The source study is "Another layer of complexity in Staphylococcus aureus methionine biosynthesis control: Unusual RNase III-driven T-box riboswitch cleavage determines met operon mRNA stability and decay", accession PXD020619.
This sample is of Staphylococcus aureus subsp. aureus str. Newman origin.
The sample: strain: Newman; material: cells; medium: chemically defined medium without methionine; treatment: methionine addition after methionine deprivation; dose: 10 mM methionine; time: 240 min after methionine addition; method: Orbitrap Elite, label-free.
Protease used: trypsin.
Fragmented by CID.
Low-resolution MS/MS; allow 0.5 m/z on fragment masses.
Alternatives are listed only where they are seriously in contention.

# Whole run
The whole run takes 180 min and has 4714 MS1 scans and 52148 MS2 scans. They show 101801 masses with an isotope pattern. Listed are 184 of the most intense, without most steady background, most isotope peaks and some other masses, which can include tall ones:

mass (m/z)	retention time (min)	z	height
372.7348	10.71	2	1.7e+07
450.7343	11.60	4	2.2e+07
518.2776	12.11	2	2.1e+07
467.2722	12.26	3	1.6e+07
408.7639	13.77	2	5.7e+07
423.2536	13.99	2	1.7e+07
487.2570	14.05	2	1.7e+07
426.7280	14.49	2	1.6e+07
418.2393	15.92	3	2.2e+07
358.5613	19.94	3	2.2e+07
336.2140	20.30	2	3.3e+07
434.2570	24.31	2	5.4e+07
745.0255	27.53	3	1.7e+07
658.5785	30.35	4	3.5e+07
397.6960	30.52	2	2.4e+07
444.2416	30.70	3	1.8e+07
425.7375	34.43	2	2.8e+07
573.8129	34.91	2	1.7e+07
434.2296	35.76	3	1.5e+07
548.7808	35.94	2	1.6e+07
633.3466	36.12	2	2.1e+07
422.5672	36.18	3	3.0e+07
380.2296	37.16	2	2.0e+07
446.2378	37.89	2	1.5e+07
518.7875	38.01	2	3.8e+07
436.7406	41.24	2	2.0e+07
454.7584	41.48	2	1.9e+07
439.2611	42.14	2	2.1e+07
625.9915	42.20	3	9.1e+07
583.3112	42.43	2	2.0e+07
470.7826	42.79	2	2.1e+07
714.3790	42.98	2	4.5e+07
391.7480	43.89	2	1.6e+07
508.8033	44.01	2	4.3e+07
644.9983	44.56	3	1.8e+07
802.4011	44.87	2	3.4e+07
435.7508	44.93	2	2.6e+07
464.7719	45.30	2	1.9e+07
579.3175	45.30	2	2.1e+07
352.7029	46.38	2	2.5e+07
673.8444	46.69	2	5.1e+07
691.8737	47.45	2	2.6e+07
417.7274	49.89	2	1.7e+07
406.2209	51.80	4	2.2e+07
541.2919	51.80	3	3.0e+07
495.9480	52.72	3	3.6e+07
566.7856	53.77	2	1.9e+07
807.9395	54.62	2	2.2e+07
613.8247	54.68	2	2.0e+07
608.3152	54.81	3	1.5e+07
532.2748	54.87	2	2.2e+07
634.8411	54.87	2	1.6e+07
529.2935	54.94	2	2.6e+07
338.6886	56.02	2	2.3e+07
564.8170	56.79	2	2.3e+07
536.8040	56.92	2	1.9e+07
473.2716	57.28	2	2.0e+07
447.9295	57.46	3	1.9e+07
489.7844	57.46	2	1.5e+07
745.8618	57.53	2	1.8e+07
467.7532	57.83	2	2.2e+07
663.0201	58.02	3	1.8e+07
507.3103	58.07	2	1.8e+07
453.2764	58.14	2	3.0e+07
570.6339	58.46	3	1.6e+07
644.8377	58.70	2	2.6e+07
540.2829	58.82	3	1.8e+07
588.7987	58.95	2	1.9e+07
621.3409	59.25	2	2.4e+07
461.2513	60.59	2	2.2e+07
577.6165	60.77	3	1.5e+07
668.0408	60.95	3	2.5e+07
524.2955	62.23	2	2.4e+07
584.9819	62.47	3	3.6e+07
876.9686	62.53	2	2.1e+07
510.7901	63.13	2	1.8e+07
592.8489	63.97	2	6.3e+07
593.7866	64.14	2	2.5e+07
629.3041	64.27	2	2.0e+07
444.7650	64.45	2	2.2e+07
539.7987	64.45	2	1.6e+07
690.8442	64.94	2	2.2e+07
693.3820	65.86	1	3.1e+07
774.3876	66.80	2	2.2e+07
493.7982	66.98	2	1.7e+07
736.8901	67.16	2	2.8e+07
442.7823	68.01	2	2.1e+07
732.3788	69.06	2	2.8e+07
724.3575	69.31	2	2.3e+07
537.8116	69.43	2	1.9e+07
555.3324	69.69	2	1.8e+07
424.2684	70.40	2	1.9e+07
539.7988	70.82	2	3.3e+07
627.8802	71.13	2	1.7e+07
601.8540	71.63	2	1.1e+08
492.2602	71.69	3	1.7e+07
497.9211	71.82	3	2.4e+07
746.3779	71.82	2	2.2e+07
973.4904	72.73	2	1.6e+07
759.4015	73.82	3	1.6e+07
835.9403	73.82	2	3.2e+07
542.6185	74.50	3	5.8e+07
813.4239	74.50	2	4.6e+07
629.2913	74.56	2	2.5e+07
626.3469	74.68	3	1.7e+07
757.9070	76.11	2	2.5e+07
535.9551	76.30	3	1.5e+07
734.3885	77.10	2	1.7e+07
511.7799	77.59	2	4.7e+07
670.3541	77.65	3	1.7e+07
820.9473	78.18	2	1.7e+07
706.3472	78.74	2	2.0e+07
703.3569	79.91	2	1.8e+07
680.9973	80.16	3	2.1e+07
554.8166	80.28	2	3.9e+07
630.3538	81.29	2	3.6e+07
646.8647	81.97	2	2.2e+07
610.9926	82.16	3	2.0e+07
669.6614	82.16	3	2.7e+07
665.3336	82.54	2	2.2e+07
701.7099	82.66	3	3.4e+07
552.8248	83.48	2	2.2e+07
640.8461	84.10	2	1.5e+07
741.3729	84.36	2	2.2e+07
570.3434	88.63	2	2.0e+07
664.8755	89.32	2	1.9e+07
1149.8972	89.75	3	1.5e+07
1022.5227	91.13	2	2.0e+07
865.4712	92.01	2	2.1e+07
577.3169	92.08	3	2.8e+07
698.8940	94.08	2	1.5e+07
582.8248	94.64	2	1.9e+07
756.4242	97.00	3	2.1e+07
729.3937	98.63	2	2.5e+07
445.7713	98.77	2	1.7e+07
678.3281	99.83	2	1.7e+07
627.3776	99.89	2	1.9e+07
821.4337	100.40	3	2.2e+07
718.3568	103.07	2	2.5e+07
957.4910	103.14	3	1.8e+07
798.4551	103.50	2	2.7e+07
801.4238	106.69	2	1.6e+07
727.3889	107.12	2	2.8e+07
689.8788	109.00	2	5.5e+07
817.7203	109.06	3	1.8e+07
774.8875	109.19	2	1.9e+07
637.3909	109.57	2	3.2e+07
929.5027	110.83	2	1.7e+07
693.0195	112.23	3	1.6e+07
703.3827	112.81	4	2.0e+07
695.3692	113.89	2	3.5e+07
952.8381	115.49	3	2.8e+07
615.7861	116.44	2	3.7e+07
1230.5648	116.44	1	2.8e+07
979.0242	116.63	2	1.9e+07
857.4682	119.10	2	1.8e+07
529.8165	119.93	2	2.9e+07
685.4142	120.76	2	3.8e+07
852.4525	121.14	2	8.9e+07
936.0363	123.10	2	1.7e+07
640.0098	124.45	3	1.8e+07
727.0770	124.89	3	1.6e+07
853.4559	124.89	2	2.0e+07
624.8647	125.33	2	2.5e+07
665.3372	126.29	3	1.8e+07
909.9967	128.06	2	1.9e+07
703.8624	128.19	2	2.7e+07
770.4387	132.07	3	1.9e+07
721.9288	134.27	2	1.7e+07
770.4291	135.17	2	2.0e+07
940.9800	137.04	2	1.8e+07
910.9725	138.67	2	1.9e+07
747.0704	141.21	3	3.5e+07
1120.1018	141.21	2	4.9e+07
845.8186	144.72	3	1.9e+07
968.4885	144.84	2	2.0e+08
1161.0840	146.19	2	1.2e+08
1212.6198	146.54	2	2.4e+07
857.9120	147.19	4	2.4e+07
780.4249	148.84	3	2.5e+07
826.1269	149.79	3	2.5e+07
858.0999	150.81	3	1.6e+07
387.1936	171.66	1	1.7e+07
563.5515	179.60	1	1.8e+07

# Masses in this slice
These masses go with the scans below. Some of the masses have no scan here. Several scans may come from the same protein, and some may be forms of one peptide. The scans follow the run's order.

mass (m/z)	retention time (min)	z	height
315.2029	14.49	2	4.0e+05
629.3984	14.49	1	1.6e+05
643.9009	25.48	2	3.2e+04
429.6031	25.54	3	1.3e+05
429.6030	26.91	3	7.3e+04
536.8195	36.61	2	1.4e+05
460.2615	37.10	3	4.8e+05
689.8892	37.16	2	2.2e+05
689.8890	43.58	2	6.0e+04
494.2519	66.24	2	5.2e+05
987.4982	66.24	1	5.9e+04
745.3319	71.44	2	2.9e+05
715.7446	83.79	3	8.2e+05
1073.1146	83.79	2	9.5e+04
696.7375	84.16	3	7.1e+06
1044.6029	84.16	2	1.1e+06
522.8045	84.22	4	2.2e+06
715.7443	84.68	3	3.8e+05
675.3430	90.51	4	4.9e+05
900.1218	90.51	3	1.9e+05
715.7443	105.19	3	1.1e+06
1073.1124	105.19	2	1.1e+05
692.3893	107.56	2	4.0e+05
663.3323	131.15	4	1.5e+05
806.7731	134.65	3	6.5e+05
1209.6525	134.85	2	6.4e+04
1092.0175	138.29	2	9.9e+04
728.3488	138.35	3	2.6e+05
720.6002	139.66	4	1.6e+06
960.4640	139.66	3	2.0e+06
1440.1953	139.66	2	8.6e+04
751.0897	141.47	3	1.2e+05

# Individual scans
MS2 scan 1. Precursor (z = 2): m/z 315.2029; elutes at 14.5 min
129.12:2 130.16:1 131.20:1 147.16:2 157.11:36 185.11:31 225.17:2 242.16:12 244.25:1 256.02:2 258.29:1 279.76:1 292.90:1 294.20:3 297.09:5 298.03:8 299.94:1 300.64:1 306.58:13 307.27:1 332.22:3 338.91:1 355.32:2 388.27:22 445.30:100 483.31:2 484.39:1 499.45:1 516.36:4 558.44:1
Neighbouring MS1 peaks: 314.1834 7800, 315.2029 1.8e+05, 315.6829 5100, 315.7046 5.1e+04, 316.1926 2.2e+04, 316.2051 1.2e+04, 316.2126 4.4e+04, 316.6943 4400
Peak labels: 332.22 y(4), 445.30 y(5), 185.11 b(2), 157.11 a(2)
Putative peptide: AILGGAK (confidence 98%)
Protein: Phosphoglycerate kinase (pgk, A6QF82)

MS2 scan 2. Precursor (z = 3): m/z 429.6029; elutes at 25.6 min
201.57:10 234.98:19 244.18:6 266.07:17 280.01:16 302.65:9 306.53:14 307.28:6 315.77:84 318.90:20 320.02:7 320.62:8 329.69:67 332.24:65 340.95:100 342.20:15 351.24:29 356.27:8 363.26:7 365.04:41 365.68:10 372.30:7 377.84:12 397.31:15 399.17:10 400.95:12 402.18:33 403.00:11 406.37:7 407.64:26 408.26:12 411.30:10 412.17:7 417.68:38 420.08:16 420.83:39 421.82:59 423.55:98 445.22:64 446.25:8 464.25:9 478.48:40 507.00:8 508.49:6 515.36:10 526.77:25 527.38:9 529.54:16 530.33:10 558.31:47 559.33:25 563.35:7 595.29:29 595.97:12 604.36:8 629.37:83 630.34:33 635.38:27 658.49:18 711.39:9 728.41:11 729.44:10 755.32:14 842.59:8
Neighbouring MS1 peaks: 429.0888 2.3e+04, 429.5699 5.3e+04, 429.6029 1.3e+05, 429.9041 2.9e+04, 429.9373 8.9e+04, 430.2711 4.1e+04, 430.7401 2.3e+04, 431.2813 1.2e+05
Relative to scan 1, the neutral mass is about 657.40 Da heavier. The peaks in common include scan 1's y(4) and y(5). Moved by the same mass: that scan's b(2) to 842.59 (b(8) here).
Peak labels: 332.24 y(4), 445.22 y(5), 558.31 y(6), 629.37 y(7), 728.41 y(8), 595.29 y(12) 2+, 363.26 b(3), 658.49 b(6), 329.69 b(6) 2+, 365.68 b(7) 2+, 842.59 b(8), 421.82 b(8) 2+, 478.48 b(9) 2+, 507.00 b(10) 2+, 280.01 y(6) 2+ or b(5) 2+, 711.39 b(7)-H2O or y(8)-NH3, 423.55 prec-H2O 3+, 446.25 y(5) isotope, 630.34 y(7) isotope
Putative peptide: PHKPVVAILGGAK (confidence 99%)
Protein: Phosphoglycerate kinase (pgk, A6QF82)

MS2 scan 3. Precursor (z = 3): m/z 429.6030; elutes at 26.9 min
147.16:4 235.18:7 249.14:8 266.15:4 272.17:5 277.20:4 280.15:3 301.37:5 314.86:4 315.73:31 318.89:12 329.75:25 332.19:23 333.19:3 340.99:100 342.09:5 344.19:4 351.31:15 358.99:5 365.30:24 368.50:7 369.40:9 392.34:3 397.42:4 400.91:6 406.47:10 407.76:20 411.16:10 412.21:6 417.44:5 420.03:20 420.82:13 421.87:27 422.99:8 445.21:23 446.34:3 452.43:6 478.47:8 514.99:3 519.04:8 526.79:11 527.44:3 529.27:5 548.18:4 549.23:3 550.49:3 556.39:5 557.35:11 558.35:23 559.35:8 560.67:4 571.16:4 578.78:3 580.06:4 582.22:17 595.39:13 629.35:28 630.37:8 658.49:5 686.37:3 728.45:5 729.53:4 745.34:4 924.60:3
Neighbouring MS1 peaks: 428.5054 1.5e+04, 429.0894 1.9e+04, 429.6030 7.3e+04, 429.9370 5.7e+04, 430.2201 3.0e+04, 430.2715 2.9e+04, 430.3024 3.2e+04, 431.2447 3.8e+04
Same precursor as scan 2. Shared peaks include scan 2's b(8) 2+, b(9) 2+, y(4), y(5), y(6), y(7), y(8) and y(12) 2+.
Peak labels: 147.16 y(1), 332.19 y(4), 445.21 y(5), 558.35 y(6), 629.35 y(7), 728.45 y(8), 924.60 y(10), 595.39 y(12) 2+, 235.18 b(2), 658.49 b(6), 329.75 b(6) 2+, 421.87 b(8) 2+, 478.47 b(9) 2+, 446.34 y(5) isotope, 630.37 y(7) isotope
Putative peptide: PHKPVVAILGGAK (confidence 99%)
Protein: Phosphoglycerate kinase (pgk, A6QF82)

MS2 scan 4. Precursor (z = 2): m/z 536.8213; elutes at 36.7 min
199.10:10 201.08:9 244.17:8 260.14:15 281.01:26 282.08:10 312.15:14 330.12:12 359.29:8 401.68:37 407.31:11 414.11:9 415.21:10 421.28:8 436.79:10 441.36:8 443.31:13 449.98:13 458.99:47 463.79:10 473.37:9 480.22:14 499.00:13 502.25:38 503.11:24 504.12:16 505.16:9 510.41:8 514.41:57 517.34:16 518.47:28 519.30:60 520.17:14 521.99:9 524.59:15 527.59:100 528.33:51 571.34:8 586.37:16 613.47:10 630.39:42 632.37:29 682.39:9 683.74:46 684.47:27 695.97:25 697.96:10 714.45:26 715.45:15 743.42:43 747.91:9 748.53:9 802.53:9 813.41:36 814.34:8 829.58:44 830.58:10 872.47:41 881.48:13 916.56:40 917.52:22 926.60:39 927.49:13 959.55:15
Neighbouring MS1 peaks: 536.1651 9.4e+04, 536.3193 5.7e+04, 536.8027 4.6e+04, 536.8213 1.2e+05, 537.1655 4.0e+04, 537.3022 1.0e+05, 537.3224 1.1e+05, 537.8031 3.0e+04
Peak labels: 260.14 y(2), 359.29 y(3), 473.37 y(4), 586.37 y(5), 714.45 y(6), 829.58 y(7), 916.56 y(8), 458.99 y(8) 2+, 244.17 b(2), 813.41 b(7), 926.60 b(8), 527.59 prec-H2O 2+, 715.45 y(6) isotope, 814.34 b(7) isotope, 830.58 y(7) isotope, 917.52 y(8) isotope, 927.49 b(8) isotope
Putative peptide: (cam)-VSDKINVIK (confidence 80%); or something else (confidence 20%)
Protein: Phosphoglycerate kinase (pgk, A6QF82), if the peptide is right

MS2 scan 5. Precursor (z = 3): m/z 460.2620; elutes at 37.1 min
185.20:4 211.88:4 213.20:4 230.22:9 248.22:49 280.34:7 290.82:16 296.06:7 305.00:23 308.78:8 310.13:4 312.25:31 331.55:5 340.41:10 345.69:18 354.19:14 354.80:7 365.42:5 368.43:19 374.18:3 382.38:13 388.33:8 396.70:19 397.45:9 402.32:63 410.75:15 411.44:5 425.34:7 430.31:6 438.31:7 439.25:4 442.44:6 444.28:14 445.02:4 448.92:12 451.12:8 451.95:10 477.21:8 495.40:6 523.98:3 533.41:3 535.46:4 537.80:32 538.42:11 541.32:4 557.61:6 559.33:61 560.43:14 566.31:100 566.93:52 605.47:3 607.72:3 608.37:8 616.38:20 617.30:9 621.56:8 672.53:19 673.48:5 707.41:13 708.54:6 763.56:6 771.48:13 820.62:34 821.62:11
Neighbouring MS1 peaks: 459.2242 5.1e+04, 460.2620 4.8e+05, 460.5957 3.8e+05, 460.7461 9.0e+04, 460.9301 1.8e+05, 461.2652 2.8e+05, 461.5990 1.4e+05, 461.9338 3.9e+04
Peak labels: 248.22 y(2), 559.33 y(5), 672.53 y(6), 771.48 y(7), 535.46 y(9) 2+, 621.56 y(11) 2+, 310.13 b(3), 495.40 b(4), 608.37 b(5), 305.00 b(5) 2+, 707.41 b(6), 354.19 b(6) 2+, 820.62 b(7), 410.75 b(7) 2+, 566.31 b(10) 2+, 230.22 y(2)-H2O, 444.28 y(4)-H2O, 541.32 y(5)-H2O, 477.21 b(4)-H2O, 345.69 b(6)-NH3 2+ or b(6)-H2O 2+, 560.43 y(5) isotope, 673.48 y(6) isotope, 708.54 b(6) isotope, 821.62 b(7) isotope
Putative peptide: HGDK(cam)IVLPVDTK (confidence 65%); or something else (confidence 35%)
Protein: Phosphoglycerate kinase (pgk, A6QF82), if the peptide is right

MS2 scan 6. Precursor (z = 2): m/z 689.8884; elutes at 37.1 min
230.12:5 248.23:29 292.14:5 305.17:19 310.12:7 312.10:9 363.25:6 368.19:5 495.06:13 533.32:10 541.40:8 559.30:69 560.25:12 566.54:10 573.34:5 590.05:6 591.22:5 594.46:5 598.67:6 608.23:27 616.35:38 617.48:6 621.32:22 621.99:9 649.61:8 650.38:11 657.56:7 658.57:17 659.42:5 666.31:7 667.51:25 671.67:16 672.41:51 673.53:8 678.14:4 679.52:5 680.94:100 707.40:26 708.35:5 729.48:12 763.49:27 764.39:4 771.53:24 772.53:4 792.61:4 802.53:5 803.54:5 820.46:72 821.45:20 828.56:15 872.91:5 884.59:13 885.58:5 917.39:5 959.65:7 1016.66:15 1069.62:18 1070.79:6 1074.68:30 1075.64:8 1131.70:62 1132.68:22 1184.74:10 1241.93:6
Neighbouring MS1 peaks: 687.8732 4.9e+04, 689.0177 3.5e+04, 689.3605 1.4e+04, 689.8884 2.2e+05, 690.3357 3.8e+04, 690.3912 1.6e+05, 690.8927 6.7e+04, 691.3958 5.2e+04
Peak labels: 248.23 y(2), 363.25 y(3), 559.30 y(5), 672.41 y(6), 771.53 y(7), 884.59 y(8), 1069.62 y(9), 1184.74 y(10), 621.32 y(11) 2+, 310.12 b(3), 495.06 b(4), 608.23 b(5), 707.40 b(6), 820.46 b(7), 917.39 b(8), 1016.66 b(9), 1131.70 b(10), 566.54 b(10) 2+, 230.12 y(2)-H2O, 541.40 y(5)-H2O, 292.14 b(3)-H2O, 802.53 b(7)-H2O, 803.54 b(7)-NH3, 680.94 prec-H2O 2+, 560.25 y(5) isotope, 673.53 y(6) isotope, 708.35 b(6) isotope, 772.53 y(7) isotope, 821.45 b(7) isotope, 885.58 y(8) isotope, 1070.79 y(9) isotope, 1132.68 b(10) isotope
Putative peptide: HGDK(cam)IVLPVDTK (confidence 75%); or something else (confidence 25%)
Protein: Phosphoglycerate kinase (pgk, A6QF82), if the peptide is right

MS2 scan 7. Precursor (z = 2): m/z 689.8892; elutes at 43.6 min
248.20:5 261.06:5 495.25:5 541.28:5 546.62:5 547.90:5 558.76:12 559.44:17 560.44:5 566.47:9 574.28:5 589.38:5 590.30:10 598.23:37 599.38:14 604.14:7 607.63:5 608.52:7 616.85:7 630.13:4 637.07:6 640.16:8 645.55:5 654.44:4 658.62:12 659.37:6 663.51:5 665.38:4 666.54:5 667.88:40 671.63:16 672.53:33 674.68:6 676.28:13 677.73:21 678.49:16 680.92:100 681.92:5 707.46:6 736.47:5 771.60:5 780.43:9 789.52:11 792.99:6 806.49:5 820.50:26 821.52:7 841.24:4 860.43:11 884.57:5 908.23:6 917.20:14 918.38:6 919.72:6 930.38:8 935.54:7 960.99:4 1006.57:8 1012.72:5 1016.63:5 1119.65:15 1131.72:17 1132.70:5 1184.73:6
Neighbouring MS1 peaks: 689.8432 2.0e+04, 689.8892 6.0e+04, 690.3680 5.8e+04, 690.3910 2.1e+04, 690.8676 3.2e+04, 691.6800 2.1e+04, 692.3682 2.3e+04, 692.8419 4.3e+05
Peak labels: 248.20 y(2), 559.44 y(5), 672.53 y(6), 771.60 y(7), 884.57 y(8), 1012.72 y(9), 1184.73 y(11), 495.25 b(4), 608.52 b(5), 707.46 b(6), 820.50 b(7), 1016.63 b(9), 1131.72 b(10), 566.47 b(10) 2+, 654.44 y(6)-H2O, 590.30 b(5)-H2O, 680.92 prec-H2O 2+, 560.44 y(5) isotope, 821.52 b(7) isotope, 1132.70 b(10) isotope
Putative peptide: (cam)-HGDKIVLPVDTK (confidence 50%); or H(cam)GDKIVLPVDTK (confidence 15%); or HGD(cam)KIVLPVDTK (confidence 5%); or something else (confidence 30%)
Protein: Phosphoglycerate kinase (pgk, A6QF82), if the peptide is right

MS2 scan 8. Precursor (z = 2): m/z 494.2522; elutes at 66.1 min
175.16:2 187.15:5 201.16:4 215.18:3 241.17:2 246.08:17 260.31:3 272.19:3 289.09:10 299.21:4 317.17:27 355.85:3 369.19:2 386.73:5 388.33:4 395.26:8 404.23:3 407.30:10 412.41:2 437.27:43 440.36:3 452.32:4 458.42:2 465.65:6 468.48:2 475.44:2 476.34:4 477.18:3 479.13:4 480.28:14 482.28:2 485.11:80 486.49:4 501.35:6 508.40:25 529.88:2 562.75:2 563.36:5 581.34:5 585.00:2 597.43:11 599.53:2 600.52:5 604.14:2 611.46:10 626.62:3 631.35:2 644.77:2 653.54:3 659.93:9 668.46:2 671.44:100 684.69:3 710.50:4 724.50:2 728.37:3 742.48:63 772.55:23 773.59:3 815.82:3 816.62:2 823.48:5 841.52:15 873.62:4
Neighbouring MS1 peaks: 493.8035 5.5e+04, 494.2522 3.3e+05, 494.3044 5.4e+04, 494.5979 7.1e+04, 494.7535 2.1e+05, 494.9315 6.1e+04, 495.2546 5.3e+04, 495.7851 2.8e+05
Peak labels: 260.31 y(2), 407.30 y(3), 508.40 y(4), 671.44 y(5), 742.48 y(6), 873.62 y(7), 437.27 y(7) 2+, 246.08 b(3), 317.17 b(4), 480.28 b(5), 581.34 b(6), 728.37 b(7), 841.52 b(8), 724.50 y(6)-H2O, 299.21 b(4)-H2O, 563.36 b(6)-H2O, 823.48 b(8)-H2O, 485.11 prec-H2O 2+
Putative peptide: GGMAYTFLK (confidence 99%)
Protein: Phosphoglycerate kinase (pgk, A6QF82)

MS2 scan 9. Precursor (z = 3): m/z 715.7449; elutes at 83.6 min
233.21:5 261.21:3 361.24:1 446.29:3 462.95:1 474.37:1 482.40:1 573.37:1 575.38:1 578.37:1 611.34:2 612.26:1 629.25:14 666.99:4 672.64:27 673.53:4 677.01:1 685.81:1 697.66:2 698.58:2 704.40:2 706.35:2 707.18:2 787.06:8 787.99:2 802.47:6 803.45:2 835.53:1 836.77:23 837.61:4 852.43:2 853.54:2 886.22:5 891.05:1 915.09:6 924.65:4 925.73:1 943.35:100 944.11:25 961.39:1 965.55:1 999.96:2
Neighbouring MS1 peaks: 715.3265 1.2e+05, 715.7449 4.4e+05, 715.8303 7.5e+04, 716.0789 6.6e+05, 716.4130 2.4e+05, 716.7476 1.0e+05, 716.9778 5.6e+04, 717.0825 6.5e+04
Peak labels: 924.65 y(10), 672.64 y(13) 2+, 787.06 y(15) 2+, 836.77 y(16) 2+, 886.22 y(17) 2+, 943.35 y(19) 2+, 261.21 b(2), 802.47 b(8), 233.21 a(2), 446.29 a(5), 629.25 y(7) or y(19) 3+, 803.45 b(8) isotope, 925.73 y(10) isotope
Putative peptide: FIGGVVNDPH(cam)KPVVAILGGAK (confidence 20%); or FIGGVVNDPHK(cam)PVVAILGGAK (confidence 15%); or something else (confidence 65%)
Protein: Phosphoglycerate kinase (pgk, A6QF82), if the peptide is right

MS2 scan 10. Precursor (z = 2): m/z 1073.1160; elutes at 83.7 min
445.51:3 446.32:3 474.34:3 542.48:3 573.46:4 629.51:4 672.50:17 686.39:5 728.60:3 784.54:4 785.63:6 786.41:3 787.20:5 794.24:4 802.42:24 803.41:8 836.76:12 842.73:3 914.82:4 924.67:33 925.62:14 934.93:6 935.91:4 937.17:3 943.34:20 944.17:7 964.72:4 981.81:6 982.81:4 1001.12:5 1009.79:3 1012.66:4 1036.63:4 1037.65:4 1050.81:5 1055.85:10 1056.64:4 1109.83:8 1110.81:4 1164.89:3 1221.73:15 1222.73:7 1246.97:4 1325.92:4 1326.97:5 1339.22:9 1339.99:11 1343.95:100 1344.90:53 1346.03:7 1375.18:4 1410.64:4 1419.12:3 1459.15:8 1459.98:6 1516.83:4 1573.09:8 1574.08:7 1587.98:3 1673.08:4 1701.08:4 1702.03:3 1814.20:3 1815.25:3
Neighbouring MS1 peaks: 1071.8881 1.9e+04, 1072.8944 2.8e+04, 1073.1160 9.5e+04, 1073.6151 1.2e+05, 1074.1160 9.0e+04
Compared with scan 3, this peptide measures about 858.43 Da heavier. Recurring here: that scan's y(5), y(7), y(8) and y(10). Moved by the same mass: scan 3's b(6) to 1516.83 (b(14) here).
Peak labels: 445.51 y(5), 629.51 y(7), 728.60 y(8), 924.67 y(10), 1109.83 y(11), 1246.97 y(12), 1343.95 y(13), 672.50 y(13) 2+, 1459.15 y(14), 1573.09 y(15), 787.20 y(15) 2+, 836.76 y(16) 2+, 914.82 y(18) 2+, 943.34 y(19) 2+, 474.34 b(5), 573.46 b(6), 802.42 b(8), 1036.63 b(10), 1221.73 b(11), 1516.83 b(14), 1587.98 b(15), 1701.08 b(16), 1814.20 b(17), 1325.92 y(13)-H2O, 1326.97 y(13)-NH3, 784.54 b(8)-H2O, 446.32 a(5), 1673.08 a(16), 803.41 b(8) isotope, 925.62 y(10) isotope, 1110.81 y(11) isotope, 1222.73 b(11) isotope, 1344.90 y(13) isotope, 1459.98 y(14) isotope, 1574.08 y(15) isotope, 1702.03 b(16) isotope, 1815.25 b(17) isotope
Putative peptide: FIGGVVNDPHK(cam)PVVAILGGAK (confidence 75%); or something else (confidence 25%)
Protein: Phosphoglycerate kinase (pgk, A6QF82), if the peptide is right

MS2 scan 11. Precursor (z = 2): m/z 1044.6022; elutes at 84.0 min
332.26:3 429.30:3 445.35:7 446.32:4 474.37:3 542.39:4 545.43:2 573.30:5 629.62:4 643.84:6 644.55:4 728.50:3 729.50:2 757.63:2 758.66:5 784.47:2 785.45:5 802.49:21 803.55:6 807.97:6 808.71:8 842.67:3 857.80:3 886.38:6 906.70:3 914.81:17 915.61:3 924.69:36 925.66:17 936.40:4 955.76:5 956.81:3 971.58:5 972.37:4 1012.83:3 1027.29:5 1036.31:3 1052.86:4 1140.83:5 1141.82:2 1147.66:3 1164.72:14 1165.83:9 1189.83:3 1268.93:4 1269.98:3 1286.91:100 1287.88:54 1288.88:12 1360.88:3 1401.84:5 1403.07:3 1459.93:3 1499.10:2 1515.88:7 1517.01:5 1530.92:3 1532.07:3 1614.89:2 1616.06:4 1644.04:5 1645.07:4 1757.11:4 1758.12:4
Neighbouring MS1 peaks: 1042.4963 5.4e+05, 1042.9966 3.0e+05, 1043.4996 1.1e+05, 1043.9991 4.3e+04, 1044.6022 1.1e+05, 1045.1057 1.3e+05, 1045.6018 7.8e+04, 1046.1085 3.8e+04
Against scan 3, this peptide measures about 801.40 Da heavier. Shared peaks include that scan's y(4), y(5), y(7), y(8) and y(10). Shifted by that mass: scan 3's b(6) to 1459.93 (b(14) here).
Peak labels: 332.26 y(4), 445.35 y(5), 629.62 y(7), 728.50 y(8), 924.69 y(10), 1052.86 y(11), 1189.83 y(12), 1286.91 y(13), 1401.84 y(14), 1515.88 y(15), 758.66 y(15) 2+, 914.81 y(19) 2+, 474.37 b(5), 573.30 b(6), 802.49 b(8), 1164.72 b(11), 1360.88 b(13), 1459.93 b(14), 1530.92 b(15), 1644.04 b(16), 1757.11 b(17), 784.47 b(8)-H2O, 785.45 b(8)-NH3, 1147.66 b(11)-NH3, 545.43 a(6), 1616.06 a(16), 803.55 b(8) isotope, 925.66 y(10) isotope, 1165.83 b(11) isotope, 1287.88 y(13) isotope, 1517.01 y(15) isotope, 1532.07 b(15) isotope, 1645.07 b(16) isotope, 1758.12 b(17) isotope
Putative peptide: FIGGVVNDPHKPVVAILGGAK (confidence 99%)
Protein: Phosphoglycerate kinase (pgk, A6QF82)

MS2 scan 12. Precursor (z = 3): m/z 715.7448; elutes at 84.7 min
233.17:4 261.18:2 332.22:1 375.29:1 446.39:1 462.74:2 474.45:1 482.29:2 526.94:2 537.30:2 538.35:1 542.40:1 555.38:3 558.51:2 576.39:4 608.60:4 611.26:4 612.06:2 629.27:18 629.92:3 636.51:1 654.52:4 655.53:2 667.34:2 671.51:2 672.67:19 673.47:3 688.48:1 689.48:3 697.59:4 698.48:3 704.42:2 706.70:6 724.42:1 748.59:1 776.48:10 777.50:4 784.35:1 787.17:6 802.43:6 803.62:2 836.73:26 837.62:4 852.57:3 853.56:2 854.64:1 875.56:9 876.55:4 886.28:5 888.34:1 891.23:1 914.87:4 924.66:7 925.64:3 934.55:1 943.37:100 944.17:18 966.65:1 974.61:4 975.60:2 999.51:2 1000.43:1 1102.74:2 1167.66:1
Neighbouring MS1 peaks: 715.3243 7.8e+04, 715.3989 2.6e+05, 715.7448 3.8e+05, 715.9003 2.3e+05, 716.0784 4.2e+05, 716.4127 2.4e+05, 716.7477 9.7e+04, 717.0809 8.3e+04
Relative to scan 11, the neutral mass is about 57.02 Da heavier. Recurring here: that scan's b(8) and y(10). Moved by the same mass, divided by the ion's charge: scan 11's y(15) 2+ to 787.17, y(19) 2+ to 943.37.
Peak labels: 924.66 y(10), 526.94 y(11) 2+, 672.67 y(13) 2+, 787.17 y(15) 2+, 836.73 y(16) 2+, 886.28 y(17) 2+, 914.87 y(18) 2+, 943.37 y(19) 2+, 802.43 b(8), 555.38 b(6)-H2O, 233.17 a(2), 629.27 y(7) or y(19) 3+, 803.62 b(8) isotope, 925.64 y(10) isotope
Putative peptide: FIGGVVNDPH(cam)KPVVAILGGAK (confidence 60%); or FIGGVVNDPHK(cam)PVVAILGGAK (confidence 15%); or something else (confidence 25%)
Protein: Phosphoglycerate kinase (pgk, A6QF82), if the peptide is right

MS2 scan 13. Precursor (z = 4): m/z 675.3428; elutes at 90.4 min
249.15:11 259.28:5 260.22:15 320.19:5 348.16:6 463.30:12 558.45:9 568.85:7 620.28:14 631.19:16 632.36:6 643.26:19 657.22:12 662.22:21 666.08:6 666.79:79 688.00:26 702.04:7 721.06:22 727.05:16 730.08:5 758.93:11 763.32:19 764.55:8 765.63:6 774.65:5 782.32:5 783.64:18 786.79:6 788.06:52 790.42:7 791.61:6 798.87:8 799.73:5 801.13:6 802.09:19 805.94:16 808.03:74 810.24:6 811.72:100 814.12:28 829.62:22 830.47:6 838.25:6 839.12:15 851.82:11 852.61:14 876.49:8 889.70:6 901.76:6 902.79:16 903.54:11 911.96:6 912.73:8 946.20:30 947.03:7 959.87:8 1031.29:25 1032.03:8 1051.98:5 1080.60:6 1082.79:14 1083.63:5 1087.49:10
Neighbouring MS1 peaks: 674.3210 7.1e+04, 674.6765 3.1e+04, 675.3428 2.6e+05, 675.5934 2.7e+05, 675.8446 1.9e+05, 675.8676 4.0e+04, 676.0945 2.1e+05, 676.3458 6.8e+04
Peak labels: 260.22 y(2), 259.28 y(4) 2+, 763.32 y(6), 876.49 y(7), 662.22 y(12) 2+, 727.05 y(13) 2+, 783.64 y(14) 2+, 946.20 y(17) 2+, 631.19 y(17) 3+, 1031.29 y(19) 2+, 758.93 y(21) 3+, 788.06 y(22) 3+, 811.72 y(23) 3+, 348.16 b(7) 2+, 838.25 b(17) 2+, 911.96 b(18) 2+, 249.15 b(2)-H2O, 620.28 b(6)-H2O, 790.42 b(8)-H2O, 829.62 b(17)-H2O 2+, 688.00 y(19) 3+ or b(13) 2+, 902.79 y(16) 2+ or b(18)-H2O 2+
Putative peptide: EHASNVGISTHLETAAGFLMDKEIK (confidence 99%)
Protein: Phosphoglycerate kinase (pgk, A6QF82)

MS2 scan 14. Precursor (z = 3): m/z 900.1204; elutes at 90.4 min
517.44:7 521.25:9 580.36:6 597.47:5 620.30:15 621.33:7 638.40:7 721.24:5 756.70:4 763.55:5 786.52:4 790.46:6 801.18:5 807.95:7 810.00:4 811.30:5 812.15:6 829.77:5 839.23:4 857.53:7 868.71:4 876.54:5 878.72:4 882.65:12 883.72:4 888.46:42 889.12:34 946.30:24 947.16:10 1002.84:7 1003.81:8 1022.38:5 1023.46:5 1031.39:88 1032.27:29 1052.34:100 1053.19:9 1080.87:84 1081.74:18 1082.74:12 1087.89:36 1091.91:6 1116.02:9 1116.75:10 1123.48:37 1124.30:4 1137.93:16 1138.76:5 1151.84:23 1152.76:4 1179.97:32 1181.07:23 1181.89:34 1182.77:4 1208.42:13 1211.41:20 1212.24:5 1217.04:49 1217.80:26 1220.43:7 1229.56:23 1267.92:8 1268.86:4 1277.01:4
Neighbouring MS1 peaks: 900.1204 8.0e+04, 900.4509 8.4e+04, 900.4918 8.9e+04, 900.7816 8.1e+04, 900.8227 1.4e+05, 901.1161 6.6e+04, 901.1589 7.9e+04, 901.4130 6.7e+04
Same neutral mass as scan 13, at another charge and at about the same time. Recurring here: that scan's y(6), y(7), y(17) 2+ and y(19) 2+.
Peak labels: 517.44 y(4), 763.55 y(6), 876.54 y(7), 1151.84 y(10), 946.30 y(17) 2+, 1031.39 y(19) 2+, 1080.87 y(20) 2+, 1137.93 y(21) 2+, 1217.04 y(23) 2+, 638.40 b(6), 810.00 b(16) 2+, 521.25 b(5)-H2O, 620.30 b(6)-H2O, 790.46 b(8)-H2O, 1229.56 b(12)-NH3, 1267.92 b(24)-H2O 2+, 1152.76 y(10) isotope
Putative peptide: EHASNVGISTHLETAAGFLMDKEIK (confidence 99%)
Protein: Phosphoglycerate kinase (pgk, A6QF82)

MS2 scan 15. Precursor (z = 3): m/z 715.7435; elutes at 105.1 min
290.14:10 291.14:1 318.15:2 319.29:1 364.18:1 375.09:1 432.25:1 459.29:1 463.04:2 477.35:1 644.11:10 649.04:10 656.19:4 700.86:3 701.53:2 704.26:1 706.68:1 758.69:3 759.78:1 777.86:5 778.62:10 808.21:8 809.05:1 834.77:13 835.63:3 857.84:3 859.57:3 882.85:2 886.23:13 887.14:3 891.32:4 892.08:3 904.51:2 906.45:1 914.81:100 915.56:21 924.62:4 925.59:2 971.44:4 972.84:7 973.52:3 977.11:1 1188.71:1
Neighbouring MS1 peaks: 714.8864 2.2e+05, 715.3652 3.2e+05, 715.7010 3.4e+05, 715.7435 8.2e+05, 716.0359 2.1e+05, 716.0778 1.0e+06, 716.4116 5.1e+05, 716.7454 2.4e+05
Peak labels: 924.62 y(10), 644.11 y(13) 2+, 701.53 y(14) 2+, 758.69 y(15) 2+, 808.21 y(16) 2+, 857.84 y(17) 2+, 886.23 y(18) 2+, 914.81 y(19) 2+, 971.44 y(20) 2+, 318.15 b(2), 859.57 b(8), 290.14 a(2), 925.59 y(10) isotope
Putative peptide: (cam)-FIGGVVNDPHKPVVAILGGAK (confidence 35%); or something else (confidence 65%)
Protein: Phosphoglycerate kinase (pgk, A6QF82), if the peptide is right

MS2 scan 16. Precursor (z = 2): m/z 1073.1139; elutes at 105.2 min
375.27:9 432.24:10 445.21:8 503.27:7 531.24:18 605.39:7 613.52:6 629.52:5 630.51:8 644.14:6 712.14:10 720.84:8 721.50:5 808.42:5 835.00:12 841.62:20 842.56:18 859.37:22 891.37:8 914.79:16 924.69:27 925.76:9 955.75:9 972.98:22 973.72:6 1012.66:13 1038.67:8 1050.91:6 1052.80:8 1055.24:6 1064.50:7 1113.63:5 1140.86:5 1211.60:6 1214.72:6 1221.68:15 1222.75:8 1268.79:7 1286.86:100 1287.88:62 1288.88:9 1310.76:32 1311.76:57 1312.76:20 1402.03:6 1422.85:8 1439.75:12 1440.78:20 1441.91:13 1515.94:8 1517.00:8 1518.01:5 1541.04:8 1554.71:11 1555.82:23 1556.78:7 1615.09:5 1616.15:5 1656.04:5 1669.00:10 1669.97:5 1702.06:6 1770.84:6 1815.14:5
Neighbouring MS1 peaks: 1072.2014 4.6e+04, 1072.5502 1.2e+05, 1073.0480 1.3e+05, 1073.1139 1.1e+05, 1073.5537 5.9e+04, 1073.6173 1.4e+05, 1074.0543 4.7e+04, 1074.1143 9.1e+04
Against scan 11, the neutral mass is about 57.02 Da heavier. Recurring here: scan 11's y(5), y(7), y(10), y(11), y(13), y(15) and y(19) 2+. Shifted by that mass: that scan's b(5) to 531.24, b(6) to 630.51, b(8) to 859.37, b(11) to 1221.68, b(14) to 1517.00.
Peak labels: 445.21 y(5), 629.52 y(7), 924.69 y(10), 1052.80 y(11), 1286.86 y(13), 644.14 y(13) 2+, 1515.94 y(15), 1615.09 y(16), 914.79 y(19) 2+, 375.27 b(3), 432.24 b(4), 531.24 b(5), 630.51 b(6), 859.37 b(8), 1221.68 b(11), 1517.00 b(14), 1268.79 y(13)-H2O, 503.27 a(5), 925.76 y(10) isotope, 1222.75 b(11) isotope, 1287.88 y(13) isotope, 1518.01 b(14) isotope, 1616.15 y(16) isotope
Putative peptide: (cam)-FIGGVVNDPHKPVVAILGGAK (confidence 70%); or something else (confidence 30%)
Protein: Phosphoglycerate kinase (pgk, A6QF82), if the peptide is right

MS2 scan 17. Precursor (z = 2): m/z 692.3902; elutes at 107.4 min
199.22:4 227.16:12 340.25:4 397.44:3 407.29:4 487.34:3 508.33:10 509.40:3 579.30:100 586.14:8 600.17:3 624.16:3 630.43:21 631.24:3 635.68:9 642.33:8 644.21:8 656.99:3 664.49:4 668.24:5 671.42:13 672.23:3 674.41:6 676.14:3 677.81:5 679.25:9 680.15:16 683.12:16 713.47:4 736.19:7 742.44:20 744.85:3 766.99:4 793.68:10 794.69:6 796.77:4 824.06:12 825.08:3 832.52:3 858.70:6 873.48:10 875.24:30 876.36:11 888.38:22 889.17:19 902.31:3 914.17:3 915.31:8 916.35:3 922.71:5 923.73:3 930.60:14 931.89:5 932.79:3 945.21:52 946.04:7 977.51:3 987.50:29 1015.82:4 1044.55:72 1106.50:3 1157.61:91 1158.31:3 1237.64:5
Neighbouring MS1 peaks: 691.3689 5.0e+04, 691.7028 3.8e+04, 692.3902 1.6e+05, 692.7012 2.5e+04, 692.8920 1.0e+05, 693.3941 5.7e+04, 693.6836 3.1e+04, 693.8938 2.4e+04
Compared with scan 8, this peptide measures about 396.28 Da heavier. The peaks in common include scan 8's y(3), y(4), y(5), y(6) and y(7). Shifted by that mass: scan 8's b(3) to 642.33 (b(7) here), b(4) to 713.47 (b(8) here), b(6) to 977.51 (b(10) here), b(8) to 1237.64 (b(12) here).
Peak labels: 407.29 y(3), 508.33 y(4), 671.42 y(5), 742.44 y(6), 873.48 y(7), 930.60 y(8), 987.50 y(9), 1044.55 y(10), 1157.61 y(11), 579.30 y(11) 2+, 227.16 b(2), 340.25 b(3), 642.33 b(7), 713.47 b(8), 977.51 b(10), 1237.64 b(12), 1106.50 b(11)-H2O, 199.22 a(2), 509.40 y(4) isotope, 672.23 y(5) isotope
Putative peptide: IIIGGGMAYTFLK (confidence 99%)
Protein: Phosphoglycerate kinase (pgk, A6QF82)

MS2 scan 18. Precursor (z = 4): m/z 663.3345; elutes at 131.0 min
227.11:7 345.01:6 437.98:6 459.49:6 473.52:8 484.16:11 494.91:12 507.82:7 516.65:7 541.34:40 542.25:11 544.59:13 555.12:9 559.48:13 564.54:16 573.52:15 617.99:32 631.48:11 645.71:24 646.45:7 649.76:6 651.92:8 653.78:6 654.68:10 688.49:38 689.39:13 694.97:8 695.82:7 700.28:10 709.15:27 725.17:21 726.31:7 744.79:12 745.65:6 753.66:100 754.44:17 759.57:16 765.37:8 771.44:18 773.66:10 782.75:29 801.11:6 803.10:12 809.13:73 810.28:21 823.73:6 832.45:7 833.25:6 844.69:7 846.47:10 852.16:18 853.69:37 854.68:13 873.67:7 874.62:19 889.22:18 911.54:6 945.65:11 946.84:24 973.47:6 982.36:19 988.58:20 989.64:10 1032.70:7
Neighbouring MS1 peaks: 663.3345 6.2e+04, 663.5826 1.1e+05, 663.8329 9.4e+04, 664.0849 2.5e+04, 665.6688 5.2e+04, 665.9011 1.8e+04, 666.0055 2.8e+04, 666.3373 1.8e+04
Peak labels: 541.34 y(5), 759.57 y(7), 988.58 y(9), 494.91 y(9) 2+, 544.59 y(10) 2+, 617.99 y(11) 2+, 725.17 y(13) 2+, 753.66 y(14) 2+, 853.69 y(16) 2+, 771.44 y(21) 3+, 809.13 y(22) 3+, 852.16 y(23) 3+, 227.11 b(2), 945.65 b(8), 473.52 b(8) 2+, 1032.70 b(9), 573.52 b(10) 2+, 709.15 b(13) 2+, 782.75 b(14) 2+, 946.84 b(17) 2+, 801.11 y(15)-H2O 2+, 844.69 y(16)-H2O 2+, 773.66 b(14)-H2O 2+, 688.49 y(6) or b(6), 874.62 y(8) or b(7), 889.22 y(17) 2+ or b(16) 2+, 982.36 y(18) 2+ or b(18) 2+, 542.25 y(5) isotope, 989.64 y(9) isotope
Putative peptide: PELGKYWASLGDVFVNDAFGTAHR (confidence 99%)
Protein: Phosphoglycerate kinase (pgk, A6QF82)

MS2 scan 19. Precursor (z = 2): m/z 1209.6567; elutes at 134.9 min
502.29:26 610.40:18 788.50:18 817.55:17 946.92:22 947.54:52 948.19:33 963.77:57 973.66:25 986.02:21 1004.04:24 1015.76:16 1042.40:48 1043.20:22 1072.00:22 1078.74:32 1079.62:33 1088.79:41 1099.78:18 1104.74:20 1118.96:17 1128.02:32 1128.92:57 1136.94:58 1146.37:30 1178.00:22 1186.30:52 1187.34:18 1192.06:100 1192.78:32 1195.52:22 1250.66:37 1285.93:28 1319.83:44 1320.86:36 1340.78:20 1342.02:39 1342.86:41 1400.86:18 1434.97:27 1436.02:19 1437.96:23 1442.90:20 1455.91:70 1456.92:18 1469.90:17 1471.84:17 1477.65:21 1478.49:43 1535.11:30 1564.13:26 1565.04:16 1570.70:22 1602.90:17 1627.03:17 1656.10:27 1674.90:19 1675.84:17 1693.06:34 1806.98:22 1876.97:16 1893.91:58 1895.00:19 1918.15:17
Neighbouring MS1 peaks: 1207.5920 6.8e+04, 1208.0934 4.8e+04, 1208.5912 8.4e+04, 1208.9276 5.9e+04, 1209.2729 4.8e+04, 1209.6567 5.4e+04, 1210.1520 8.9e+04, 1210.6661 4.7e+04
Peak labels: 502.29 y(4), 963.77 y(8), 1078.74 y(9), 1192.06 y(10), 1319.83 y(11), 1434.97 y(12), 1564.13 y(13), 1693.06 y(14), 1088.79 y(19) 2+, 1099.78 b(10), 1340.78 b(12), 1455.91 b(13), 1602.90 b(14), 1015.76 b(18) 2+, 1136.94 b(20) 2+, 1437.96 b(13)-H2O, 1656.10 b(15)-H2O, 1320.86 y(11) isotope, 1436.02 y(12) isotope, 1456.92 b(13) isotope, 1565.04 y(13) isotope
Putative peptide: EIGISLLEEDKIDFAKDLLEK (confidence 99%)
Protein: Phosphoglycerate kinase (pgk, A6QF82)

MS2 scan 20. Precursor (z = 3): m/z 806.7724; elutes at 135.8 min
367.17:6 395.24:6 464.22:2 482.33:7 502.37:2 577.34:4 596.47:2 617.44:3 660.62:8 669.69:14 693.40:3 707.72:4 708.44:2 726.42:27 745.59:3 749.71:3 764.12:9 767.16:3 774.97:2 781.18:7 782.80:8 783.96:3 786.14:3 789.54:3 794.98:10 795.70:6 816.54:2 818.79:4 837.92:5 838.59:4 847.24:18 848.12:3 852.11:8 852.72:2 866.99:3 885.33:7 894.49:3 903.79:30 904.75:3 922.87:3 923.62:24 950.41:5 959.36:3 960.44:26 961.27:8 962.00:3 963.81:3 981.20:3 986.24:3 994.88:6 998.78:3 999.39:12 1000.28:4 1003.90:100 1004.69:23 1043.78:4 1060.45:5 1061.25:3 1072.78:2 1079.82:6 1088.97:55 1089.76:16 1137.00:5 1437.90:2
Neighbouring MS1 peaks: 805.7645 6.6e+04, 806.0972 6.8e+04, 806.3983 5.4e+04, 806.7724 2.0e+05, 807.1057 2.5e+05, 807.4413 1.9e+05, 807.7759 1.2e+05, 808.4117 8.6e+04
Peak labels: 502.37 y(4), 617.44 y(5), 745.59 y(6), 816.54 y(7), 660.62 y(11) 2+, 782.80 y(13) 2+, 847.24 y(14) 2+, 903.79 y(15) 2+, 960.44 y(16) 2+, 1003.90 y(17) 2+, 669.69 y(17) 3+, 1088.97 y(19) 2+, 764.12 y(20) 3+, 726.42 b(7), 395.24 b(4)-H2O, 708.44 b(7)-H2O
Putative peptide: EIGISLLEEDKIDFAKDLLEK (confidence 99%)
Protein: Phosphoglycerate kinase (pgk, A6QF82)

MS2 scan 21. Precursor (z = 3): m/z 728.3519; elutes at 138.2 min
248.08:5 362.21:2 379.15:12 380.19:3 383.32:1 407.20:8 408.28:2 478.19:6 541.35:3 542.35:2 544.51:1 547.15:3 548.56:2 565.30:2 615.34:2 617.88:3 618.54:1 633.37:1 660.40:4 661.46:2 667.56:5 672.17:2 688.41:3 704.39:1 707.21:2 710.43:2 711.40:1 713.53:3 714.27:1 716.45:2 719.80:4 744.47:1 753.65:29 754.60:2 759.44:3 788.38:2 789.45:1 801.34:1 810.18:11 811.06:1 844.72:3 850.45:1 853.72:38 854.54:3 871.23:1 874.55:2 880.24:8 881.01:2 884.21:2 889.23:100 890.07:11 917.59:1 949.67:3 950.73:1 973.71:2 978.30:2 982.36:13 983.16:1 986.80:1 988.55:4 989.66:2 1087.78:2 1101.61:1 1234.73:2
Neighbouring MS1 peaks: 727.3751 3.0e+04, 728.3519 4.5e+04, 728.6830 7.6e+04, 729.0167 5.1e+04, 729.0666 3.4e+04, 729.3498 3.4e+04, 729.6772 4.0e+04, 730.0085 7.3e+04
Relative to scan 18, this peptide measures about 467.28 Da lighter. Recurring here: that scan's y(5), y(7), y(9), y(11) 2+, y(14) 2+ and y(16) 2+. Shifted by that mass: scan 18's b(8) to 478.19 (b(3) here).
Peak labels: 541.35 y(5), 688.41 y(6), 759.44 y(7), 988.55 y(9), 617.88 y(11) 2+, 667.56 y(12) 2+, 753.65 y(14) 2+, 810.18 y(15) 2+, 853.72 y(16) 2+, 889.23 y(17) 2+, 982.36 y(18) 2+, 407.20 b(2), 478.19 b(3), 949.67 b(8), 880.24 y(17)-H2O 2+, 660.40 b(5)-H2O, 379.15 a(2), 408.28 b(2) isotope, 661.46 b(5)-H2O isotope, 950.73 b(8) isotope, 989.66 y(9) isotope
Putative peptide: (cam)-YWASLGDVFVNDAFGTAHR (confidence 85%); or something else (confidence 15%)
Protein: Phosphoglycerate kinase (pgk, A6QF82)

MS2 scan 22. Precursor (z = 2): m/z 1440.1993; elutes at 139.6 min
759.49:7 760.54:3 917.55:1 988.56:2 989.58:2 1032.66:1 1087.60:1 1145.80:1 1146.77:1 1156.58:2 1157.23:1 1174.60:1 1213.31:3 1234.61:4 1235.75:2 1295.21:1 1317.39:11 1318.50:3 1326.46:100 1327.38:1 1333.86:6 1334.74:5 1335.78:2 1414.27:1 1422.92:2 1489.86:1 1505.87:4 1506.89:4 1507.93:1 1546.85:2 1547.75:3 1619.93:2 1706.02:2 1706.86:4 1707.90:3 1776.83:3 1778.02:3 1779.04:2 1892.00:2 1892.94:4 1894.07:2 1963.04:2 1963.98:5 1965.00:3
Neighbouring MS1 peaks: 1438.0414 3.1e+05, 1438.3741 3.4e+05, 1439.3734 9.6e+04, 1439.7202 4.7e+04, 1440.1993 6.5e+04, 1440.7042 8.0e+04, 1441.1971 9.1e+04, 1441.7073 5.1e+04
Relative to scan 18, the neutral mass is about 229.08 Da heavier. Shared peaks include that scan's y(7) and y(9). Shifted by that mass: scan 18's b(8) to 1174.60 (b(10) here).
Peak labels: 759.49 y(7), 988.56 y(9), 1087.60 y(10), 1234.61 y(11), 1333.86 y(12), 1505.87 y(14), 1776.83 y(17), 1963.04 y(18), 917.55 b(8), 1174.60 b(10), 1546.85 b(14), 1892.00 b(17), 760.54 y(7) isotope, 1235.75 y(11) isotope, 1334.74 y(12) isotope, 1506.89 y(14) isotope, 1778.02 y(17) isotope
Putative peptide: NDPELGKYWASLGDVFVNDAFGTAHR (confidence 90%)
Protein: Phosphoglycerate kinase (pgk, A6QF82)

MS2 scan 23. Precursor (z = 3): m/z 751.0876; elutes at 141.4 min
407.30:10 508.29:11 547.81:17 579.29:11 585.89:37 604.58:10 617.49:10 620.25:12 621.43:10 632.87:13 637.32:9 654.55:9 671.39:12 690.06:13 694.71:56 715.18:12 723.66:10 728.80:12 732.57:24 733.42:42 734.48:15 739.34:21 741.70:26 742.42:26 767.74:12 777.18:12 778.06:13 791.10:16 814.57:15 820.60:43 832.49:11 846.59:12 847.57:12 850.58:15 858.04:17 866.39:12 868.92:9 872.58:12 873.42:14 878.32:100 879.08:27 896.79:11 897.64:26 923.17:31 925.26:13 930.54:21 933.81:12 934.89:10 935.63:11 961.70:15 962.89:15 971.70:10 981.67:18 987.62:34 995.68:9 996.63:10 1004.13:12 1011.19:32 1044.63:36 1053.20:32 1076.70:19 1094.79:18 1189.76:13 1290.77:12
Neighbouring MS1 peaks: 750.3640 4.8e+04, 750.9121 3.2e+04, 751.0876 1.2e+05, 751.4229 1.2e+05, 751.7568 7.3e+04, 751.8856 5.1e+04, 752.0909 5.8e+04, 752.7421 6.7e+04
Relative to scan 17, the neutral mass is about 867.48 Da heavier. The peaks in common include that scan's y(3), y(4), y(5), y(6), y(7), y(8), y(9) and y(10). Shifted by that mass: scan 17's b(2) to 1094.79 (b(10) here).
Peak labels: 407.30 y(3), 508.29 y(4), 671.39 y(5), 742.42 y(6), 873.42 y(7), 930.54 y(8), 987.62 y(9), 1044.63 y(10), 981.67 b(9), 1094.79 b(10), 690.06 b(14) 2+, 791.10 b(16) 2+, 872.58 b(17) 2+, 923.17 b(18) 2+, 996.63 b(19) 2+, 1053.20 b(20) 2+, 850.58 b(8)-H2O, 1076.70 b(10)-H2O, 604.58 b(11) 2+ or y(17) 3+
Putative peptide: NLVNIADKIIIGGGMAYTFLK (confidence 99%)
Protein: Phosphoglycerate kinase (pgk, A6QF82)

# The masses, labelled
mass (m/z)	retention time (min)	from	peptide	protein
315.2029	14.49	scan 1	AILGGAK	pgk
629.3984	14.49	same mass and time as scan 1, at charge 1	AILGGAK	pgk
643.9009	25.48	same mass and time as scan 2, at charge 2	PHKPVVAILGGAK	pgk
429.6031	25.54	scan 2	PHKPVVAILGGAK	pgk
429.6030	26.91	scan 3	PHKPVVAILGGAK	pgk
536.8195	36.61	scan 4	(cam)-VSDKINVIK (uncertain)	pgk, if the peptide is right
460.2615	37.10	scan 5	HGDK(cam)IVLPVDTK (uncertain)	pgk, if the peptide is right
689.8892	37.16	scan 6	HGDK(cam)IVLPVDTK (uncertain)	pgk, if the peptide is right
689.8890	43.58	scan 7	(cam)-HGDKIVLPVDTK (only a guess)	pgk, if the peptide is right
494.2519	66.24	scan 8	GGMAYTFLK	pgk
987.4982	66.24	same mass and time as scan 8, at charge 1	GGMAYTFLK	pgk
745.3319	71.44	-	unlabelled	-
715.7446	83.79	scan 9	FIGGVVNDPH(cam)KPVVAILGGAK (only a guess)	pgk, if the peptide is right
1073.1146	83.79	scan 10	FIGGVVNDPHK(cam)PVVAILGGAK (uncertain)	pgk, if the peptide is right
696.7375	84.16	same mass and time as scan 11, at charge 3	FIGGVVNDPHKPVVAILGGAK	pgk
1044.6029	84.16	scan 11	FIGGVVNDPHKPVVAILGGAK	pgk
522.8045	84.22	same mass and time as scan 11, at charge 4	FIGGVVNDPHKPVVAILGGAK	pgk
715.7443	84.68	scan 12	FIGGVVNDPH(cam)KPVVAILGGAK (uncertain)	pgk, if the peptide is right
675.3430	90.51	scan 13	EHASNVGISTHLETAAGFLMDKEIK	pgk
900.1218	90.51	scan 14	EHASNVGISTHLETAAGFLMDKEIK	pgk
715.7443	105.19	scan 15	(cam)-FIGGVVNDPHKPVVAILGGAK (only a guess)	pgk, if the peptide is right
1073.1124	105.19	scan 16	(cam)-FIGGVVNDPHKPVVAILGGAK (uncertain)	pgk, if the peptide is right
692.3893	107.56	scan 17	IIIGGGMAYTFLK	pgk
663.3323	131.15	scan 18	PELGKYWASLGDVFVNDAFGTAHR	pgk
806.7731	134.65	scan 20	EIGISLLEEDKIDFAKDLLEK	pgk
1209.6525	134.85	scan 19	EIGISLLEEDKIDFAKDLLEK	pgk
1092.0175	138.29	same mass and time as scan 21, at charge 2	(cam)-YWASLGDVFVNDAFGTAHR	pgk
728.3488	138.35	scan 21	(cam)-YWASLGDVFVNDAFGTAHR	pgk
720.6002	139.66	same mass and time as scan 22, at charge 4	NDPELGKYWASLGDVFVNDAFGTAHR	pgk
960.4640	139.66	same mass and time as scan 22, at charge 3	NDPELGKYWASLGDVFVNDAFGTAHR	pgk
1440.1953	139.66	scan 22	NDPELGKYWASLGDVFVNDAFGTAHR	pgk
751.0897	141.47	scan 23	NLVNIADKIIIGGGMAYTFLK	pgk

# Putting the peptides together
- Scans 1, 2, 3, 8, 11, 13, 14, 17, 18, 19, 20, 21, 22 and 23: 11 peptides of Phosphoglycerate kinase (pgk, A6QF82). These scans cover residues 131-202, 212-232 and 237-257 of its 396 residues. Scans 4, 5, 6, 7, 9, 10, 12, 15 and 16 may belong here too.